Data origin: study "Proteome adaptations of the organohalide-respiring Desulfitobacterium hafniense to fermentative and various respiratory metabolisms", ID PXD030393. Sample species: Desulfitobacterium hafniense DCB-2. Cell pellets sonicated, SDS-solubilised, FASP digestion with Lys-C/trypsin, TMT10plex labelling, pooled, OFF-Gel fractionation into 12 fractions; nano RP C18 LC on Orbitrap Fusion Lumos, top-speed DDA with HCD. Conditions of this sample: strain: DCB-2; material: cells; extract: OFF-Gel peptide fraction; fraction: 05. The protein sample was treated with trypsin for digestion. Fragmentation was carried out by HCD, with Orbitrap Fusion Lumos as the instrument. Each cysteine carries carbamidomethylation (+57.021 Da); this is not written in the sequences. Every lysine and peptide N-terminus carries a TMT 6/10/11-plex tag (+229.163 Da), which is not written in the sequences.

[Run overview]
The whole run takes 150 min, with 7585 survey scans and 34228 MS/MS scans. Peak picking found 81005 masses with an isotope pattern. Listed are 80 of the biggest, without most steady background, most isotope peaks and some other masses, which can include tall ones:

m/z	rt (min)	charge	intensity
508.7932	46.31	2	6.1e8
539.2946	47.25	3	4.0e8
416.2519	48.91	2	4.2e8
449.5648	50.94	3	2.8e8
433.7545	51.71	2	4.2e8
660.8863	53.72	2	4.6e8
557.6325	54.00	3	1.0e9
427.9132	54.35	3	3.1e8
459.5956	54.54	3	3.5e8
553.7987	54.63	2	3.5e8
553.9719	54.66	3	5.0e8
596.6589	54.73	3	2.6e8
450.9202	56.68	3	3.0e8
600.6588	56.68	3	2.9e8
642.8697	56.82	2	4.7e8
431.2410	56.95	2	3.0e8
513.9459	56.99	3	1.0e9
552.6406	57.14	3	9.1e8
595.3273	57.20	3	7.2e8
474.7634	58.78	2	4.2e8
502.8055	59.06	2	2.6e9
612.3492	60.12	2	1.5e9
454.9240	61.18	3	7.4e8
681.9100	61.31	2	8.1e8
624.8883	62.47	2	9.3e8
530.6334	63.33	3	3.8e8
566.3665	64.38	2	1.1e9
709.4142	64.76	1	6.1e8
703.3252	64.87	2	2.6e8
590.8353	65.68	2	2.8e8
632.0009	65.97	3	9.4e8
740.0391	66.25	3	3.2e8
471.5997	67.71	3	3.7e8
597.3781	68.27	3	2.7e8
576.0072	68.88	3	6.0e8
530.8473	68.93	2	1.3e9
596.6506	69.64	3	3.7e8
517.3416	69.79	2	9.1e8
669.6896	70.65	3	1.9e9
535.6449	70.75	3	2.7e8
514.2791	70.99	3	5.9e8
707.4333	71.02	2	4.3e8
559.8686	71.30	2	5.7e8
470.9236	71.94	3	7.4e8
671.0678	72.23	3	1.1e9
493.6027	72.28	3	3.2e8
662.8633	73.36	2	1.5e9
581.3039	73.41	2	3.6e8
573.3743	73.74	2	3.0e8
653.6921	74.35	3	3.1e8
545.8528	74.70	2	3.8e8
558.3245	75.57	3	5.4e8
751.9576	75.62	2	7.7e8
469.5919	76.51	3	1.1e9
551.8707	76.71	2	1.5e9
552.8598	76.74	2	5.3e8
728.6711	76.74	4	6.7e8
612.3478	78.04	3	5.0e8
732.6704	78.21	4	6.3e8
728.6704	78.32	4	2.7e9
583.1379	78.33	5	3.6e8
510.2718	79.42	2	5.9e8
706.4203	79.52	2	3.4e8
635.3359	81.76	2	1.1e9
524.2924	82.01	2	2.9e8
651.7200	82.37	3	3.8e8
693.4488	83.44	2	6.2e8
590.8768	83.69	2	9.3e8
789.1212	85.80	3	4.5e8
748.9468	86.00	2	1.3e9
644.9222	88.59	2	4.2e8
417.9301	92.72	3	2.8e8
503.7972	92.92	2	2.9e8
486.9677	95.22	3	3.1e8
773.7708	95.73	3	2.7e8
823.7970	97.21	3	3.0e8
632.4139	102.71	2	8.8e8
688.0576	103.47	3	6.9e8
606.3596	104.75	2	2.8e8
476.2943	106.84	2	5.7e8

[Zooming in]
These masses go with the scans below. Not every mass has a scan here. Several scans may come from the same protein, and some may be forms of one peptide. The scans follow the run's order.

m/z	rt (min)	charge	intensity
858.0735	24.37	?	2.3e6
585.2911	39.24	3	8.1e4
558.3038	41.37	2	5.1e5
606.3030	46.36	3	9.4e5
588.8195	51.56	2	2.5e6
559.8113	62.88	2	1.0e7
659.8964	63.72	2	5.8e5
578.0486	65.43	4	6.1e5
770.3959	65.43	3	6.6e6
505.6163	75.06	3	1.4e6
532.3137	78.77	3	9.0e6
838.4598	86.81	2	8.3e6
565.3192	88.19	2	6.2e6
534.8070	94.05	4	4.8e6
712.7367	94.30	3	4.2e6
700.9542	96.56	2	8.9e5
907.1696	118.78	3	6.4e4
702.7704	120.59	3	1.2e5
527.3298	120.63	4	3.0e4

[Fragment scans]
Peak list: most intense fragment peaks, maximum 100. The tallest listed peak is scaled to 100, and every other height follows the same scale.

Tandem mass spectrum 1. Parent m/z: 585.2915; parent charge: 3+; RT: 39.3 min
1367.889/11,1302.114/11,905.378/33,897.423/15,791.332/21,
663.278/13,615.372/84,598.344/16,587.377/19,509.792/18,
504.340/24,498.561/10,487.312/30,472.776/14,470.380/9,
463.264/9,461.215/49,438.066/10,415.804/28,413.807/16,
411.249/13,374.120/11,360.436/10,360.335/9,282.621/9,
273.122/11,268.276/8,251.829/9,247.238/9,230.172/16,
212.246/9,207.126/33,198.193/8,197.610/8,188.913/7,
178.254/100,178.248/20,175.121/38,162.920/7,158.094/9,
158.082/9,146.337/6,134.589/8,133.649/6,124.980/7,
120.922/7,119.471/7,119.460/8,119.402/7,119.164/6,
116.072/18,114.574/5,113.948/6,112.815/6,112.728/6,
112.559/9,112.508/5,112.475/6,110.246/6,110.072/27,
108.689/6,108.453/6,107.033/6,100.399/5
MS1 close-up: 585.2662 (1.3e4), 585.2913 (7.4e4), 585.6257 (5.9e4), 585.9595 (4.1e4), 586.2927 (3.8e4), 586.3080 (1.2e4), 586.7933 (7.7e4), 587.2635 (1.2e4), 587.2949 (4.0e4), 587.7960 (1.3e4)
Annotation: [(110.072, "H immonium"), (158.094, "y1-NH3"), (175.121, "y1"), (230.172, "whole tag"), (273.122, "y2-NH3"), (461.215, "y4"), (487.312, "b3"), (587.377, "a4"), (598.344, "b4-NH3"), (615.372, "b4"), (663.278, "y6"), (791.332, "y8"), (905.378, "y9")]
Potential peptides:
#1 VTGQPHNGASDGNDR: confident, 99%

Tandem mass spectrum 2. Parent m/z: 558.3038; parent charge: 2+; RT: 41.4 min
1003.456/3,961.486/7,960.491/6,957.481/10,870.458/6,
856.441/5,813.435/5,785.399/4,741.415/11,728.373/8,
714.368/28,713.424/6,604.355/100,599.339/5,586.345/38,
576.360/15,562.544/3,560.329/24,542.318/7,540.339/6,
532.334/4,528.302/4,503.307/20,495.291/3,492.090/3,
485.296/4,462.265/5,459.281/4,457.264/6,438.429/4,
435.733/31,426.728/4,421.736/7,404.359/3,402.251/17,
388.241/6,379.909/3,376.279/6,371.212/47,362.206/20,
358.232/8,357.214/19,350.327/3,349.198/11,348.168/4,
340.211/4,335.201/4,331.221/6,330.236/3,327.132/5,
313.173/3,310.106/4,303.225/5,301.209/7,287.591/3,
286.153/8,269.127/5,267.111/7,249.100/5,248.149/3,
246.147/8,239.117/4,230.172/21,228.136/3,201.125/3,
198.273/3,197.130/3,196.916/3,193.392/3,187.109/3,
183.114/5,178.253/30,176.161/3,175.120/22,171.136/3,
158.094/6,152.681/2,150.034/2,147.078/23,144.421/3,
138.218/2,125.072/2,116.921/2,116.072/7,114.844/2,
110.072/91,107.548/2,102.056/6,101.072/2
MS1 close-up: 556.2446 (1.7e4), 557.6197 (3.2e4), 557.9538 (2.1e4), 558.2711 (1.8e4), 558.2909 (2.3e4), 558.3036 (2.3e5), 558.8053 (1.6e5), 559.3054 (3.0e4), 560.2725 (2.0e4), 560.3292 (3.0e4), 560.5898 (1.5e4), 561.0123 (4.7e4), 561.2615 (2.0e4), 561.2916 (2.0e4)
Annotation: [(101.072, "Q immonium"), (102.056, "E immonium"), (110.072, "H immonium"), (147.078, "y1"), (228.136, "y2-H2O"), (230.172, "whole tag"), (239.117, "int TH"), (246.147, "y2"), (249.100, "int HE-H2O"), (267.111, "int HE"), (301.209, "b1"), (362.206, "b5-H2O^2"), (371.212, "b5^2"), (426.728, "b6-H2O^2"), (435.733, "b6^2"), (485.296, "b3-H2O"), (503.307, "b3"), (576.360, "a4"), (586.345, "b4-H2O"), (604.355, "b4"), (713.424, "a5"), (741.415, "b5"), (870.458, "b6")]
Potential peptides:
#1 ATTTHEVQ: confident, 99%

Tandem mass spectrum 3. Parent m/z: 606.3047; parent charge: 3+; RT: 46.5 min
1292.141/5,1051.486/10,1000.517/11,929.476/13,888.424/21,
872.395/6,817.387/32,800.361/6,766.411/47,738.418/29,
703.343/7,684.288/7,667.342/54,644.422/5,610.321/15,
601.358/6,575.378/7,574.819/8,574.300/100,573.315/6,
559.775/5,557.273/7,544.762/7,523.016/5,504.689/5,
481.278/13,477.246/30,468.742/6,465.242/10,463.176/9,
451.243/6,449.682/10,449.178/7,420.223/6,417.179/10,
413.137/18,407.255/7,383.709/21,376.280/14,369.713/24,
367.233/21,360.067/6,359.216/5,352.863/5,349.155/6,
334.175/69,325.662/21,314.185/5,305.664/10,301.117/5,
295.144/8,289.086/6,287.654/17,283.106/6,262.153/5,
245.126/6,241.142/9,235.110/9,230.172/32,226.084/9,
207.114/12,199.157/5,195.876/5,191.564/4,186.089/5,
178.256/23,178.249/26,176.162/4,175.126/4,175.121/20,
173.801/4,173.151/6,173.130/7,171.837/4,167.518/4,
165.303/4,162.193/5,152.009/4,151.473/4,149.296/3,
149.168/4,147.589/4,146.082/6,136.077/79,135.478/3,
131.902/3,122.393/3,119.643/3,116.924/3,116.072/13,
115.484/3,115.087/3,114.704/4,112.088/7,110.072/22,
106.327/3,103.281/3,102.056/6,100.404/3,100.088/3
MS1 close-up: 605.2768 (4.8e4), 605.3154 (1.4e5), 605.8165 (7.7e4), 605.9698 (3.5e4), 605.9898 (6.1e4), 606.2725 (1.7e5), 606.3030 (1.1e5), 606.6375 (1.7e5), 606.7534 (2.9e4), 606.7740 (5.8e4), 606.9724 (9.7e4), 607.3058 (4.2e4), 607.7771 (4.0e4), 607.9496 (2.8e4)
Annotation: [(102.056, "E immonium"), (110.072, "H immonium"), (112.088, "R-NH3 immonium"), (136.077, "Y immonium"), (175.121, "y1"), (186.089, "int AN"), (207.114, "int YA-CO"), (230.172, "whole tag"), (235.110, "int YA"), (241.142, "b2^2"), (245.126, "y2-NH3"), (262.153, "y2"), (283.106, "int NEG-H2O"), (287.654, "y6^2"), (301.117, "int NEG"), (305.664, "b3^2"), (325.662, "b4-NH3^2"), (334.175, "b4^2"), (349.155, "int YAN"), (367.233, "b1"), (383.709, "b5^2"), (420.223, "y4"), (465.242, "b6^2"), (477.246, "y5"), (481.278, "b2"), (557.273, "y6-NH3"), (574.300, "y6"), (610.321, "b3"), (667.342, "b4"), (703.343, "y7"), (738.418, "a5"), (766.411, "b5"), (800.361, "y8-NH3"), (817.387, "y8"), (888.424, "y9"), (929.476, "b6"), (1000.517, "b7"), (1051.486, "y10")]
Potential peptides:
#1 HNEGVYANEPGGTSR: confident, 99%

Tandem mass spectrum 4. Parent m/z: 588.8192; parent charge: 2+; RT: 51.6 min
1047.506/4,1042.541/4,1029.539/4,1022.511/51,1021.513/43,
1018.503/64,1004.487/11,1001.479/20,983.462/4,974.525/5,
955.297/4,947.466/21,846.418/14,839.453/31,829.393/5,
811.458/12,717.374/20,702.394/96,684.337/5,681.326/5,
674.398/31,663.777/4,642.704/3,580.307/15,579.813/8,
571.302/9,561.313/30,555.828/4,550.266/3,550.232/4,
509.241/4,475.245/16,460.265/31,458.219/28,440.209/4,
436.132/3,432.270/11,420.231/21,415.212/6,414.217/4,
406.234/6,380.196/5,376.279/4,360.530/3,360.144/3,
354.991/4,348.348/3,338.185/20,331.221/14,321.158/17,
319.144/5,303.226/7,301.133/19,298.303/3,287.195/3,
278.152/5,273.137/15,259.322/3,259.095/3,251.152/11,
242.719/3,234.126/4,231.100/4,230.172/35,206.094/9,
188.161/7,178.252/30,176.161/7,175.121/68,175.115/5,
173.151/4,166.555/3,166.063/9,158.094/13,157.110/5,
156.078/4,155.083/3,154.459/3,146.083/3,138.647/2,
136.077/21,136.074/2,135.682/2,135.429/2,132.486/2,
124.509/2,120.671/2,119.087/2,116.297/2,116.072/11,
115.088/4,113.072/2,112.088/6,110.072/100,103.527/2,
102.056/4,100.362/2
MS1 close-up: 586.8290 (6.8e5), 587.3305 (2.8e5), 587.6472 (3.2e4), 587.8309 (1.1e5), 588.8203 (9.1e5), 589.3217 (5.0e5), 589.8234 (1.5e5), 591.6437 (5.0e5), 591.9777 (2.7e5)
Annotation: [(102.056, "E immonium"), (110.072, "H immonium"), (112.088, "R-NH3 immonium"), (136.077, "Y immonium"), (157.110, "y1-H2O"), (158.094, "y1-NH3"), (175.121, "y1"), (230.172, "whole tag"), (231.100, "int EE-CO"), (251.152, "int IH"), (259.095, "int EE"), (273.137, "int HY-CO"), (301.133, "int HY"), (303.226, "a1"), (321.158, "y2-NH3"), (331.221, "b1"), (338.185, "y2"), (380.196, "int EIH"), (414.217, "int IHY"), (420.231, "b5^2"), (432.270, "a2"), (458.219, "y3-NH3"), (460.265, "b2"), (475.245, "y3"), (509.241, "int EEIH"), (561.313, "a3"), (571.302, "b3-H2O"), (579.813, "prec-H2O^2"), (580.307, "prec-NH3^2"), (674.398, "a4"), (702.394, "b4"), (717.374, "y5"), (811.458, "a5"), (829.393, "y6-NH3"), (839.453, "b5"), (846.418, "y6")]
Potential peptides:
#1 TEEIHYR: fairly confident, 90%

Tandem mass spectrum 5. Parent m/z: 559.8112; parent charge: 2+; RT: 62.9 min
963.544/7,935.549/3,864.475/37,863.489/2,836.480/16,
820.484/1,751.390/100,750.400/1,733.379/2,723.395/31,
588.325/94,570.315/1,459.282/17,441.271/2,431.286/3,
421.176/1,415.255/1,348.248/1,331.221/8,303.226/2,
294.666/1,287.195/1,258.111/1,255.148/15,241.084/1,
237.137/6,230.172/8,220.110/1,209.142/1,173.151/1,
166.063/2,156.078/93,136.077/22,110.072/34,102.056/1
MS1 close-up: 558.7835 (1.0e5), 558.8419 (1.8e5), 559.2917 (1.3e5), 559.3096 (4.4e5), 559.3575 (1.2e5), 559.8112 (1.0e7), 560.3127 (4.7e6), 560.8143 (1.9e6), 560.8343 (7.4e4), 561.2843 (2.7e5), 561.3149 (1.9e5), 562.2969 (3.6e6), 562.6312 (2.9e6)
Annotation: no assignments
Potential peptides: unidentified

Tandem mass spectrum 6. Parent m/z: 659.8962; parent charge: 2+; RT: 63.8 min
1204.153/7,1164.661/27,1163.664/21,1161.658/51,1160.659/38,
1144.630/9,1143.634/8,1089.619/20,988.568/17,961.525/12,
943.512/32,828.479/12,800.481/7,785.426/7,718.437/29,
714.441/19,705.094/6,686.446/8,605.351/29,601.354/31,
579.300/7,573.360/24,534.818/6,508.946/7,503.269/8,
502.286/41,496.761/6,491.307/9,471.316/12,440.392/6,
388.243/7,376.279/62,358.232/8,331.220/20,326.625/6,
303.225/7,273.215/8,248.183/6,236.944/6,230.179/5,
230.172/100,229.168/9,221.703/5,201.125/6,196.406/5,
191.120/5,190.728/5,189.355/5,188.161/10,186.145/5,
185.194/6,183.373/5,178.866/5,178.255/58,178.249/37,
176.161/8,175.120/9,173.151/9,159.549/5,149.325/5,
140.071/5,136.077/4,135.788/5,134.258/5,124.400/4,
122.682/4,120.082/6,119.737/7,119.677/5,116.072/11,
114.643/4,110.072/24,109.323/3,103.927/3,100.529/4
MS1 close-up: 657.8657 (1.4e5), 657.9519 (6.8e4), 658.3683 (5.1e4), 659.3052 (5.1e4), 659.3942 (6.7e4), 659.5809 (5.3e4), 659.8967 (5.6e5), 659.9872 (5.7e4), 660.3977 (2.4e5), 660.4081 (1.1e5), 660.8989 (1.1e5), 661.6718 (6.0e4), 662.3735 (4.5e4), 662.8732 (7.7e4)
Annotation: [(230.172, "whole tag"), (303.225, "a1"), (331.220, "b1"), (376.279, "y1"), (388.243, "b2"), (491.307, "y2"), (502.286, "b3"), (573.360, "a4"), (601.354, "b4"), (605.351, "y3"), (686.446, "a5"), (714.441, "b5"), (718.437, "y4"), (800.481, "y5-NH3"), (828.479, "b6"), (943.512, "b7"), (988.568, "y7")]
Potential peptides:
#1 TGNVINDK: confident, 99%

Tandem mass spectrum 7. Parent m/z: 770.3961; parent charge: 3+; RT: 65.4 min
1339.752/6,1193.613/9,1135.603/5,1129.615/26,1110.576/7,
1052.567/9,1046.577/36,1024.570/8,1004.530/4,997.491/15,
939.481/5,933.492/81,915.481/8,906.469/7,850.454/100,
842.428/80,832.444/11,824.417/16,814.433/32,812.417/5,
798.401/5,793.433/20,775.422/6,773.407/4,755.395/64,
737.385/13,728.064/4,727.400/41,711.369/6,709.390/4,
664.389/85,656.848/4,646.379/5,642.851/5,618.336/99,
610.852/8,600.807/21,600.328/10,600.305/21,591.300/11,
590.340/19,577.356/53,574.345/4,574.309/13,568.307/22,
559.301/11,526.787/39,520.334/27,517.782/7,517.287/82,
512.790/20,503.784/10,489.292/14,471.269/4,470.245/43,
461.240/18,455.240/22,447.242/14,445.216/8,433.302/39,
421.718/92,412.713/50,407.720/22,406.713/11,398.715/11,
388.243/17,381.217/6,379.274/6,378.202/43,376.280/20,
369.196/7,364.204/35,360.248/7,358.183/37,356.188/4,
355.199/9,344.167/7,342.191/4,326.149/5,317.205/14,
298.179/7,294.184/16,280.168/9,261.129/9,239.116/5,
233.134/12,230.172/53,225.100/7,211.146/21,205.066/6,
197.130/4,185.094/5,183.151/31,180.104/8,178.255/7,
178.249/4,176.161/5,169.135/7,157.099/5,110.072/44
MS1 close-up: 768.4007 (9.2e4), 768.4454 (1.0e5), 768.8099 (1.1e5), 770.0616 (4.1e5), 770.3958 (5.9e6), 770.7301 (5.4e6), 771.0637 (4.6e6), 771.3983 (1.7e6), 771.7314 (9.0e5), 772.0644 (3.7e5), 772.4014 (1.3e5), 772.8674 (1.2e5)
Annotation: [(110.072, "H immonium"), (157.099, "int SP-CO"), (183.151, "int PI-CO"), (185.094, "int SP"), (205.066, "int M(ox)G"), (211.146, "int PI"), (225.100, "int HS"), (230.172, "whole tag"), (233.134, "int IM(ox)-CO"), (239.116, "int TH"), (261.129, "int IM(ox)"), (280.168, "int SPI-H2O"), (298.179, "int SPI"), (317.205, "b1"), (326.149, "int THS"), (358.183, "int PIM(ox)"), (360.248, "a2"), (369.196, "b5-H2O^2"), (376.280, "y1"), (378.202, "b5^2"), (388.243, "b2"), (412.713, "b6-H2O^2"), (421.718, "b6^2"), (433.302, "y2"), (445.216, "int SPIM(ox)"), (461.240, "b7-H2O^2"), (470.245, "b7^2"), (471.269, "int PIM(ox)I"), (489.292, "a3"), (517.287, "b3"), (517.782, "b8-H2O^2"), (520.334, "y3"), (526.787, "b8^2"), (577.356, "y4"), (590.340, "a4"), (591.300, "b9-H2O^2"), (600.305, "b9^2"), (600.328, "b4-H2O"), (600.807, "b9^2 13C"), (618.336, "b4"), (646.379, "y5-H2O"), (656.848, "b10^2"), (664.389, "y5"), (727.400, "a5"), (737.385, "b5-H2O"), (755.395, "b5"), (775.422, "y6-H2O"), (793.433, "y6"), (814.433, "a6"), (824.417, "b6-H2O"), (832.444, "y7-H2O"), (842.428, "b6"), (850.454, "y7"), (933.492, "y8-CH4SO"), (939.481, "b7"), (997.491, "y8"), (1024.570, "a8"), (1046.577, "y9-CH4SO"), (1052.567, "b8"), (1110.576, "y9"), (1135.603, "b9-CH4SO"), (1193.613, "y10-CH4SO")]
Potential peptides:
#1 SAETHSPIM(ox)IM(ox)GESGSGK: confident, 99%

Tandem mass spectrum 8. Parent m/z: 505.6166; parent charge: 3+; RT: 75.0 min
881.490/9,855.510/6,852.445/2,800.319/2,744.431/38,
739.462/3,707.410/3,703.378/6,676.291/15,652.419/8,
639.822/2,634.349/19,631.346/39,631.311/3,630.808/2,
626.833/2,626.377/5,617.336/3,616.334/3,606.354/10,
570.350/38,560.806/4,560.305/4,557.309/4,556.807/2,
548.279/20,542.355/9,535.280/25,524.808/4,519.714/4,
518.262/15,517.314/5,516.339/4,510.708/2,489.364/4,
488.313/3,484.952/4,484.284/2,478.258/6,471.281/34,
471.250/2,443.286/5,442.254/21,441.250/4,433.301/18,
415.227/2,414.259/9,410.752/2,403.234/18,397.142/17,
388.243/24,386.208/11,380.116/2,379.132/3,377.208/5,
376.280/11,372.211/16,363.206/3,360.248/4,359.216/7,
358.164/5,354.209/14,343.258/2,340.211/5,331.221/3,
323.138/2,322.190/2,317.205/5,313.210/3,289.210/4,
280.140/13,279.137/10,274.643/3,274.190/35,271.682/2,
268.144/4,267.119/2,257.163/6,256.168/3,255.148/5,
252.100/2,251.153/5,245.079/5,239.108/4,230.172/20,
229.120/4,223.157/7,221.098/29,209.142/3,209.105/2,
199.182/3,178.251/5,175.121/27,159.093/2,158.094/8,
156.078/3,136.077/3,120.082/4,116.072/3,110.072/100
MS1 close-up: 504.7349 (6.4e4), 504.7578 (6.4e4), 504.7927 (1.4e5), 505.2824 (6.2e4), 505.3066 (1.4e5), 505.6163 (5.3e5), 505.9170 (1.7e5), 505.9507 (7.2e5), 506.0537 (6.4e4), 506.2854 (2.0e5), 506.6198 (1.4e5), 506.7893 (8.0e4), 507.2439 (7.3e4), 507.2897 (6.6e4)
Annotation: [(110.072, "H immonium"), (158.094, "y1-NH3"), (175.121, "y1"), (223.157, "int HL-CO"), (229.120, "int LD"), (230.172, "whole tag"), (245.079, "int DE"), (251.153, "int HL"), (257.163, "y2-NH3"), (274.190, "y2"), (289.210, "a1"), (317.205, "b1"), (358.164, "int LDE"), (360.248, "a2"), (386.208, "b5^2"), (388.243, "b2"), (403.234, "y3"), (441.250, "y7^2"), (471.250, "int LLDE"), (471.281, "b3-CH4SO"), (484.284, "prec-CH4SO^3"), (518.262, "y4"), (535.280, "b3"), (556.807, "b8^2"), (570.350, "b4-CH4SO"), (606.354, "a4"), (616.334, "b4-H2O"), (631.346, "y5"), (634.349, "b4"), (707.410, "b5-CH4SO"), (744.431, "y6"), (881.490, "y7")]
Potential peptides:
#1 SAM(ox)VHLLDEVR: confident, 99%

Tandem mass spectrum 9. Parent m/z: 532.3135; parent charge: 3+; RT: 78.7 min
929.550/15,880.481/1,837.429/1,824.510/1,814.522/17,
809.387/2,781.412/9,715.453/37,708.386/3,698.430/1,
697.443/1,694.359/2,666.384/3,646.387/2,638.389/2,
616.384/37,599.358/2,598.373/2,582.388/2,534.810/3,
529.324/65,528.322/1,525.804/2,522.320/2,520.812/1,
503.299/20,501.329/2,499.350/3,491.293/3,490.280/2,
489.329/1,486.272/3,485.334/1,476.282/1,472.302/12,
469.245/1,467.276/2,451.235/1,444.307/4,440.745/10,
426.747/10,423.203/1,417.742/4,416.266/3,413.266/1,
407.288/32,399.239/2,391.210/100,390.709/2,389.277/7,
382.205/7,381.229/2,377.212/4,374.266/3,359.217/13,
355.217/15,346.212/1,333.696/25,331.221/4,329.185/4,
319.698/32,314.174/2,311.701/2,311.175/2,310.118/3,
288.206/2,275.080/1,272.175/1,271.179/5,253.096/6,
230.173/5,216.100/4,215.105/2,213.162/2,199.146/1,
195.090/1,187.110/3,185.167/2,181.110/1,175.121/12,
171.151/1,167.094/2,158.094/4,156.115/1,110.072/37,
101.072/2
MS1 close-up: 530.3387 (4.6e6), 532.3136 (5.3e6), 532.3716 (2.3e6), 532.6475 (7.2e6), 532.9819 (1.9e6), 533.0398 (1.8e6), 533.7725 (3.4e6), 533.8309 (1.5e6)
Annotation: [(101.072, "Q immonium"), (110.072, "H immonium"), (158.094, "y1-NH3"), (167.094, "int GH-CO"), (171.151, "int VV-CO"), (175.121, "y1"), (185.167, "int VL-CO"), (187.110, "int DV-CO"), (195.090, "int GH"), (199.146, "int VV"), (213.162, "int VL"), (215.105, "int DV"), (216.100, "int SQ"), (230.173, "whole tag"), (253.096, "int HD"), (271.179, "y2-NH3"), (288.206, "y2"), (310.118, "int GHD"), (311.175, "int LSQ-H2O"), (314.174, "int DVV"), (329.185, "int LSQ"), (331.221, "a1"), (333.696, "b4^2"), (359.217, "b1"), (382.205, "b5-H2O^2"), (391.210, "b5^2"), (399.239, "y3-NH3"), (416.266, "y3"), (423.203, "int IGHD"), (440.745, "b6^2"), (444.307, "a2"), (451.235, "int HDVV"), (472.302, "b2"), (486.272, "y4-NH3"), (490.280, "b7^2"), (501.329, "a3"), (503.299, "y4"), (529.324, "b3"), (598.373, "y5-H2O"), (599.358, "y5-NH3"), (616.384, "y5"), (638.389, "a4"), (666.384, "b4"), (697.443, "y6-H2O"), (698.430, "y6-NH3"), (715.453, "y6"), (781.412, "b5"), (814.522, "y7"), (880.481, "b6"), (929.550, "y8")]
Potential peptides:
#1 EIGHDVVLSQLR: confident, 99%

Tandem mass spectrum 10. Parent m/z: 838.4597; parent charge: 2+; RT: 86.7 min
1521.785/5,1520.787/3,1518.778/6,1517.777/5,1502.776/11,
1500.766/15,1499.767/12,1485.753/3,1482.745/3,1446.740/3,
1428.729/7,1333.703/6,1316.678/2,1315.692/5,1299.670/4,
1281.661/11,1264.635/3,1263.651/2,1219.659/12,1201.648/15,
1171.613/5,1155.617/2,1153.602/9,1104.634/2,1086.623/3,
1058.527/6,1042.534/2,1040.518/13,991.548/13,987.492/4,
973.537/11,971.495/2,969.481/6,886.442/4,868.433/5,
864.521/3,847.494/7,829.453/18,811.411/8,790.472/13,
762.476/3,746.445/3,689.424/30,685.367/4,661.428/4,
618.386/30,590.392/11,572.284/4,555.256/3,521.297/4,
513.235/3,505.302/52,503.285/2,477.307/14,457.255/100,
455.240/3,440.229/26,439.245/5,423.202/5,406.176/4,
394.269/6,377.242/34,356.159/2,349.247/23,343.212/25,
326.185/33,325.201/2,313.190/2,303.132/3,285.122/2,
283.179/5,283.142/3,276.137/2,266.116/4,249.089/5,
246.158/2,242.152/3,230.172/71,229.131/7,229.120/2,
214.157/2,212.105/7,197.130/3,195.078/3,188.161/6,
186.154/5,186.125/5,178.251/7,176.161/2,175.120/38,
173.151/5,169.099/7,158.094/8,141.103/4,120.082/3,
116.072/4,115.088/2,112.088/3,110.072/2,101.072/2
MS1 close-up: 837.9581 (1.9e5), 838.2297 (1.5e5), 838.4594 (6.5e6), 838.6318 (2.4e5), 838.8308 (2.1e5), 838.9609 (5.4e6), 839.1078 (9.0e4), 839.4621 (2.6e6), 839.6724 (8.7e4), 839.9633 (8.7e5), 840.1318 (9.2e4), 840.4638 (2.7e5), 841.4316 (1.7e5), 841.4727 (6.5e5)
Annotation: no assignments
Potential peptides: unassigned

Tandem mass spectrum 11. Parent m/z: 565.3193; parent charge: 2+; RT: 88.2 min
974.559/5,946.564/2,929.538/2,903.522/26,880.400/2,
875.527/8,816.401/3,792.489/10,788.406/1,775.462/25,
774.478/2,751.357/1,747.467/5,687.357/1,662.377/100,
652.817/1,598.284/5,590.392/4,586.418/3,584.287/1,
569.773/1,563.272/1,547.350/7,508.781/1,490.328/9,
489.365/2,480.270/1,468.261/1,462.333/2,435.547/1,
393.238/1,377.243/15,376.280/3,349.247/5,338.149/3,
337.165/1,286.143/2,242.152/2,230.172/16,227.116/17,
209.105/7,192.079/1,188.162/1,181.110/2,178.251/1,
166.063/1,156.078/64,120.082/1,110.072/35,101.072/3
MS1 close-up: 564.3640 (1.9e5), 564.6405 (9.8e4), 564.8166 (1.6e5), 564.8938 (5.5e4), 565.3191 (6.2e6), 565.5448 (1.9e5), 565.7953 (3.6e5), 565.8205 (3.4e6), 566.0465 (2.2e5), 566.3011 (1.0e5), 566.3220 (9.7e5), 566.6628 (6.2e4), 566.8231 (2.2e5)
Annotation: [(101.072, "Q immonium"), (110.072, "H immonium"), (120.082, "F immonium"), (156.078, "y1"), (209.105, "y2-H2O"), (227.116, "y2"), (230.172, "whole tag"), (242.152, "int LQ"), (286.143, "int LGD"), (337.165, "y3-H2O"), (338.149, "y3-NH3"), (349.247, "a1"), (377.243, "b1"), (462.333, "a2"), (468.261, "y4"), (490.328, "b2"), (547.350, "b3"), (662.377, "b4"), (747.467, "a5"), (775.462, "b5"), (875.527, "a6"), (903.522, "b6"), (946.564, "a7"), (974.559, "b7")]
Potential peptides:
#1 FLGDLQAH: confident, 99%

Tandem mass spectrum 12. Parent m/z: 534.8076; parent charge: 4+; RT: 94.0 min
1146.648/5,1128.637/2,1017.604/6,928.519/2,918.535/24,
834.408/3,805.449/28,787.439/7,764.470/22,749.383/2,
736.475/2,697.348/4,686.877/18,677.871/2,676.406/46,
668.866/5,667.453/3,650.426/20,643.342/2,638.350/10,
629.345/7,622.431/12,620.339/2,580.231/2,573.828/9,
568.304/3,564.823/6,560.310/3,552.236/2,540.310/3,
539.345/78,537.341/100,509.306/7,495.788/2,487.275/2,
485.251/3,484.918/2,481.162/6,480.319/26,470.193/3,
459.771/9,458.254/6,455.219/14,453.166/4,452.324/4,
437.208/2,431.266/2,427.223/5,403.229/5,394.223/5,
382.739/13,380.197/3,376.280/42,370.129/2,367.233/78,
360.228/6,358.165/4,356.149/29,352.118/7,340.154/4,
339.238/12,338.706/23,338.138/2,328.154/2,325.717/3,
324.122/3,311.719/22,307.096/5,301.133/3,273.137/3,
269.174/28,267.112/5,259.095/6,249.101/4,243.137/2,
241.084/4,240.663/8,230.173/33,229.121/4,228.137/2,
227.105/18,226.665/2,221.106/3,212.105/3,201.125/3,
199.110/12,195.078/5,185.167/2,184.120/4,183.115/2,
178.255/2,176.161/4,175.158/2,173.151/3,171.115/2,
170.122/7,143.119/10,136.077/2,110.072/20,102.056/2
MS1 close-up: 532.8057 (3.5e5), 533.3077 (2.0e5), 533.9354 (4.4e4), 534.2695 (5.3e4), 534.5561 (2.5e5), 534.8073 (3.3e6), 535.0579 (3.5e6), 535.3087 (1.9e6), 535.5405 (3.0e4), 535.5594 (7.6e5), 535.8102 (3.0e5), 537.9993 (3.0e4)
Annotation: [(102.056, "E immonium"), (110.072, "H immonium"), (136.077, "Y immonium"), (143.119, "int LG-CO"), (171.115, "int LG"), (184.120, "b1^2"), (199.110, "int PE-CO"), (201.125, "int EV-CO"), (212.105, "int NP"), (227.105, "int PE"), (228.137, "int IN"), (229.121, "int EV"), (230.173, "whole tag"), (240.663, "b2^2"), (241.084, "int EE-H2O"), (243.137, "int LE"), (249.101, "int EH-H2O"), (259.095, "int EE"), (267.112, "int EH"), (269.174, "b3^2"), (273.137, "int HY-CO"), (301.133, "int HY"), (325.717, "b4^2"), (338.138, "int PEE-H2O"), (338.706, "y3^2"), (339.238, "a1"), (340.154, "int EEV-H2O"), (356.149, "int PEE"), (358.165, "int EEV"), (367.233, "b1"), (376.280, "y1"), (380.197, "int LEH"), (382.739, "b5^2"), (394.223, "y4-H2O^2"), (403.229, "y4^2"), (431.266, "b6^2"), (452.324, "a2"), (455.219, "int PEEV"), (458.254, "y9^3"), (459.771, "y5^2"), (470.193, "int NPEE"), (480.319, "b2"), (487.275, "b7-NH3^2"), (495.788, "b7^2"), (509.306, "y6^2"), (537.341, "b3"), (539.345, "y2"), (560.310, "b8^2"), (564.823, "y7-H2O^2"), (568.304, "int PEEVL"), (573.828, "y7^2"), (622.431, "a4"), (629.345, "y8-H2O^2"), (638.350, "y8^2"), (650.426, "b4"), (676.406, "y3"), (677.871, "y9-H2O^2"), (686.877, "y9^2"), (697.348, "int PEEVLE"), (736.475, "a5"), (764.470, "b5"), (787.439, "y4-H2O"), (805.449, "y4"), (918.535, "y5"), (1017.604, "y6"), (1128.637, "y7-H2O"), (1146.648, "y7")]
Potential peptides:
#1 HLGINPEEVLEHYK: confident, 99%

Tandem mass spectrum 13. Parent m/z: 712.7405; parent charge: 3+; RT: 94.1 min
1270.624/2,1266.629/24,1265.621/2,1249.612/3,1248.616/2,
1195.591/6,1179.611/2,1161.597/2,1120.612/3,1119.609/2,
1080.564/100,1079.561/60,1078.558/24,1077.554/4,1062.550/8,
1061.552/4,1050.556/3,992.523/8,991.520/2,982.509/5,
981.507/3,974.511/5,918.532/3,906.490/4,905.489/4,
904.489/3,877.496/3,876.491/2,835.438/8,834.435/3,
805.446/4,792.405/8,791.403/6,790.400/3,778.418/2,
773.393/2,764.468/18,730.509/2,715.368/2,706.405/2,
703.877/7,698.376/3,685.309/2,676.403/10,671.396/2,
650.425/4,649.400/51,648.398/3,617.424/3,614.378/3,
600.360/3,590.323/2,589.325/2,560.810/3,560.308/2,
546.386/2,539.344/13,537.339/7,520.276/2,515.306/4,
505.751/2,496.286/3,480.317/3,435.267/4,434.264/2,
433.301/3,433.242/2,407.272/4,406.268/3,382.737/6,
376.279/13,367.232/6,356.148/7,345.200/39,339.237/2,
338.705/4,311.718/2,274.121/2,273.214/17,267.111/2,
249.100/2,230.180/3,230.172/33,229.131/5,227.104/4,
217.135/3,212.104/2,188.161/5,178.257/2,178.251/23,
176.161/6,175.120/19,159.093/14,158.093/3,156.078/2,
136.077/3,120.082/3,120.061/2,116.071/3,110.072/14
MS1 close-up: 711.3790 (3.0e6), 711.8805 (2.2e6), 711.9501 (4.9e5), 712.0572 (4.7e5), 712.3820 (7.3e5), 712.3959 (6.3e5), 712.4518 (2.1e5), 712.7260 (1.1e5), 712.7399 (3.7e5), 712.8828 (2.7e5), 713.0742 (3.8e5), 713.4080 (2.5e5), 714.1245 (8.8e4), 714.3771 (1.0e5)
Same neutral mass as scan 12, at another charge and at about the same time. The peaks in common include scan 12's b5^2, b8^2, y1, y2, y3, y3^2, y4 and y5.
Annotation: [(110.072, "H immonium"), (136.077, "Y immonium"), (230.172, "whole tag"), (338.705, "y3^2"), (339.237, "a1"), (367.232, "b1"), (376.279, "y1"), (382.737, "b5^2"), (480.317, "b2"), (537.339, "b3"), (539.344, "y2"), (560.308, "b8^2"), (560.810, "b8^2 13C"), (650.425, "b4"), (676.403, "y3"), (764.468, "b5"), (805.446, "y4"), (876.491, "y13-H2O^2"), (918.532, "y5"), (1119.609, "b8"), (1120.612, "b8 13C")]
Potential peptides:
#1 HLGINPEEVLEHYK: confident, 99%

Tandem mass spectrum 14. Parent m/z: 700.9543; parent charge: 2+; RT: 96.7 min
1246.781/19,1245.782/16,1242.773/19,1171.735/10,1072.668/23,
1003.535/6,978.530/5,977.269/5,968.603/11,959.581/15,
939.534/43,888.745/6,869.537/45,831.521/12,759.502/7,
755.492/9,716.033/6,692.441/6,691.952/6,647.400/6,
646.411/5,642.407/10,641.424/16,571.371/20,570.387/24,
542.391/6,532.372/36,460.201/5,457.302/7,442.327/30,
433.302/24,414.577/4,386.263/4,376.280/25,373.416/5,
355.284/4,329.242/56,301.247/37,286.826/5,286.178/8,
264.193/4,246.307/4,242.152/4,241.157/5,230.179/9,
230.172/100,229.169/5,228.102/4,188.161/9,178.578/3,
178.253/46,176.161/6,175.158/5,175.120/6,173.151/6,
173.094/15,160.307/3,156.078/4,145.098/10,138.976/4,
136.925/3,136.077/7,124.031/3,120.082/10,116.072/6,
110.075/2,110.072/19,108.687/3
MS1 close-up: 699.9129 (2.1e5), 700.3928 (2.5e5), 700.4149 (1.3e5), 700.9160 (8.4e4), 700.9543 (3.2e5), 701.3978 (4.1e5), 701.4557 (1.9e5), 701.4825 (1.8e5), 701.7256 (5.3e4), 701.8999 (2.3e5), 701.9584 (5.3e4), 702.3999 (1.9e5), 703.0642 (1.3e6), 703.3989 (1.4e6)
Annotation: [(230.172, "whole tag"), (242.152, "int LQ"), (301.247, "a1"), (329.242, "b1"), (376.280, "y1"), (433.302, "y2"), (442.327, "b2"), (532.372, "y3"), (542.391, "a3"), (570.387, "b3"), (641.424, "b4"), (647.400, "y4"), (691.952, "prec-H2O^2"), (692.441, "prec-NH3^2"), (831.521, "y6"), (869.537, "b6"), (959.581, "y7"), (968.603, "b7"), (1072.668, "y8")]
Potential peptides:
#1 VLQALN(deam)VGK: tentative, 60%
#2 VLQ(deam)ALNVGK: doubtful, 15%
These differ only in where the modification sits.

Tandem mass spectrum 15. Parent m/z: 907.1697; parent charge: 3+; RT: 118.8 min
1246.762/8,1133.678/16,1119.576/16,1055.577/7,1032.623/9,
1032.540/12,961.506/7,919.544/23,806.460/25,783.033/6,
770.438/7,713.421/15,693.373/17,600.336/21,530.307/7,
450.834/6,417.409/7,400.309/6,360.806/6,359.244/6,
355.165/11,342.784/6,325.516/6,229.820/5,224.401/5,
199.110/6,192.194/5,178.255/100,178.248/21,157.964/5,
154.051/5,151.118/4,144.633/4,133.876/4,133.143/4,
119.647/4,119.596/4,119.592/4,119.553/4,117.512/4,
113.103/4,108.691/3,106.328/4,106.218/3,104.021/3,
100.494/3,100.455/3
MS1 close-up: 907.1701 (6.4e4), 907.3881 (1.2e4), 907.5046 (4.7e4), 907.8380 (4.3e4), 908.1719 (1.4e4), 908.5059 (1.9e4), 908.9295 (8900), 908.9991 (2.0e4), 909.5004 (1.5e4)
Annotation: [(355.165, "int PEQ"), (359.244, "y3"), (530.307, "y5"), (600.336, "b3"), (693.373, "y6"), (713.421, "b4"), (806.460, "y7"), (919.544, "y8"), (961.506, "b6"), (1032.540, "b7"), (1032.623, "y9"), (1055.577, "b8-CH4SO"), (1119.576, "b8"), (1133.678, "y10"), (1246.762, "y11")]
Potential peptides:
#1 NQQIM(ox)TASPEQLTLLLYNGALR: confident, 99%

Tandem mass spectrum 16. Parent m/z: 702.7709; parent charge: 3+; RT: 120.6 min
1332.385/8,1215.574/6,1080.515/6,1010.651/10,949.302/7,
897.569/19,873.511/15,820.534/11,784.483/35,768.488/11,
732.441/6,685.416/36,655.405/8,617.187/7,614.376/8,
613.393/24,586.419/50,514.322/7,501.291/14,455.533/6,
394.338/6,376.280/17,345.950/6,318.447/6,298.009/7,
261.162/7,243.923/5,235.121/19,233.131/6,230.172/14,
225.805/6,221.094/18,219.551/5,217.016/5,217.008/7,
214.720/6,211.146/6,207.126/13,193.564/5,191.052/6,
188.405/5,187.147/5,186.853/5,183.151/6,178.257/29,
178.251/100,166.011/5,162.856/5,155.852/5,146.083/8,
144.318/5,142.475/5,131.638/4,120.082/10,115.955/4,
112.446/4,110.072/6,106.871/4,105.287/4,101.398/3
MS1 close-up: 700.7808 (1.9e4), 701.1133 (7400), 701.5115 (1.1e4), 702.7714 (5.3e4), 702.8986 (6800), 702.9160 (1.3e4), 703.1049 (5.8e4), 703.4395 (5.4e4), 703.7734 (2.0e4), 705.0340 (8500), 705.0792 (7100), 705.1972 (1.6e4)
Annotation: [(110.072, "H immonium"), (120.082, "F immonium"), (230.172, "whole tag"), (376.280, "y1"), (501.291, "b3"), (586.419, "y3"), (614.376, "b4"), (685.416, "b5"), (784.483, "b6"), (820.534, "y5"), (897.569, "b7"), (1010.651, "b8")]
Potential peptides:
#1 GVDLAVLLFEPHPLK: confident, 99%

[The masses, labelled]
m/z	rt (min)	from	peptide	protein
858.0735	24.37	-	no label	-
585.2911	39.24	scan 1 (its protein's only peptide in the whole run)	VTGQPHNGASDGNDR	Trimethylamine-N-oxide reductase (Cytochrome c) (B8FXU1) (rests on one peptide)
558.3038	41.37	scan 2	ATTTHEVQ	Beta-lactamase domain protein (B8FZX1)
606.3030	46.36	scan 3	HNEGVYANEPGGTSR	Prepilin-type N-terminal cleavage/methylation domain-containing protein (B8FQA8)
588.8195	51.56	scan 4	TEEIHYR	PAS modulated sigma54 specific transcriptional regulator, Fis family (B8FYS1)
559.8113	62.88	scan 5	no label	-
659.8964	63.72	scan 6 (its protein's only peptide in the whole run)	TGNVINDK	Cupin 2 conserved barrel domain protein (B8FXS9) (rests on one peptide)
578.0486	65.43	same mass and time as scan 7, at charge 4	SAETHSPIM(ox)IM(ox)GESGSGK	PAS modulated sigma54 specific transcriptional regulator, Fis family (B8FYS1)
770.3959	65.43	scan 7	SAETHSPIM(ox)IM(ox)GESGSGK	PAS modulated sigma54 specific transcriptional regulator, Fis family (B8FYS1)
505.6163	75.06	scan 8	SAM(ox)VHLLDEVR	Prepilin-type N-terminal cleavage/methylation domain-containing protein (B8FQA8)
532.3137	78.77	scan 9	EIGHDVVLSQLR	Tricarboxylic transport membrane protein (B8FR96)
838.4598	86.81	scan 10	no label	-
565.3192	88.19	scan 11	FLGDLQAH	Flagellar Assembly Protein A N-terminal region domain-containing protein (B8FTL6)
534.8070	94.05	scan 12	HLGINPEEVLEHYK	Transcriptional regulator, XRE family (B8G090)
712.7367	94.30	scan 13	HLGINPEEVLEHYK	Transcriptional regulator, XRE family (B8G090)
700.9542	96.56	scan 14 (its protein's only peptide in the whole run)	VLQALN(deam)VGK (uncertain)	rplD, if the peptide is right (rests on one peptide)
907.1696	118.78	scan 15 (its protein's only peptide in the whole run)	NQQIM(ox)TASPEQLTLLLYNGALR	Flagellar secretion chaperone FliS (Q24T53) (rests on one peptide)
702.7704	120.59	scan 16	GVDLAVLLFEPHPLK	ribF
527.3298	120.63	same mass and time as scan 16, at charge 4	GVDLAVLLFEPHPLK	ribF

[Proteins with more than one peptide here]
- Scans 3 and 8: 2 peptides of Prepilin-type N-terminal cleavage/methylation domain-containing protein (Dhaf_3551, B8FQA8). These scans cover residues 54-64 and 82-96 of its 184 residues.
- Scans 4 and 7: 2 peptides of PAS modulated sigma54 specific transcriptional regulator, Fis family (Dhaf_2971, B8FYS1). These scans cover residues 173-190 and 407-413 of its 465 residues.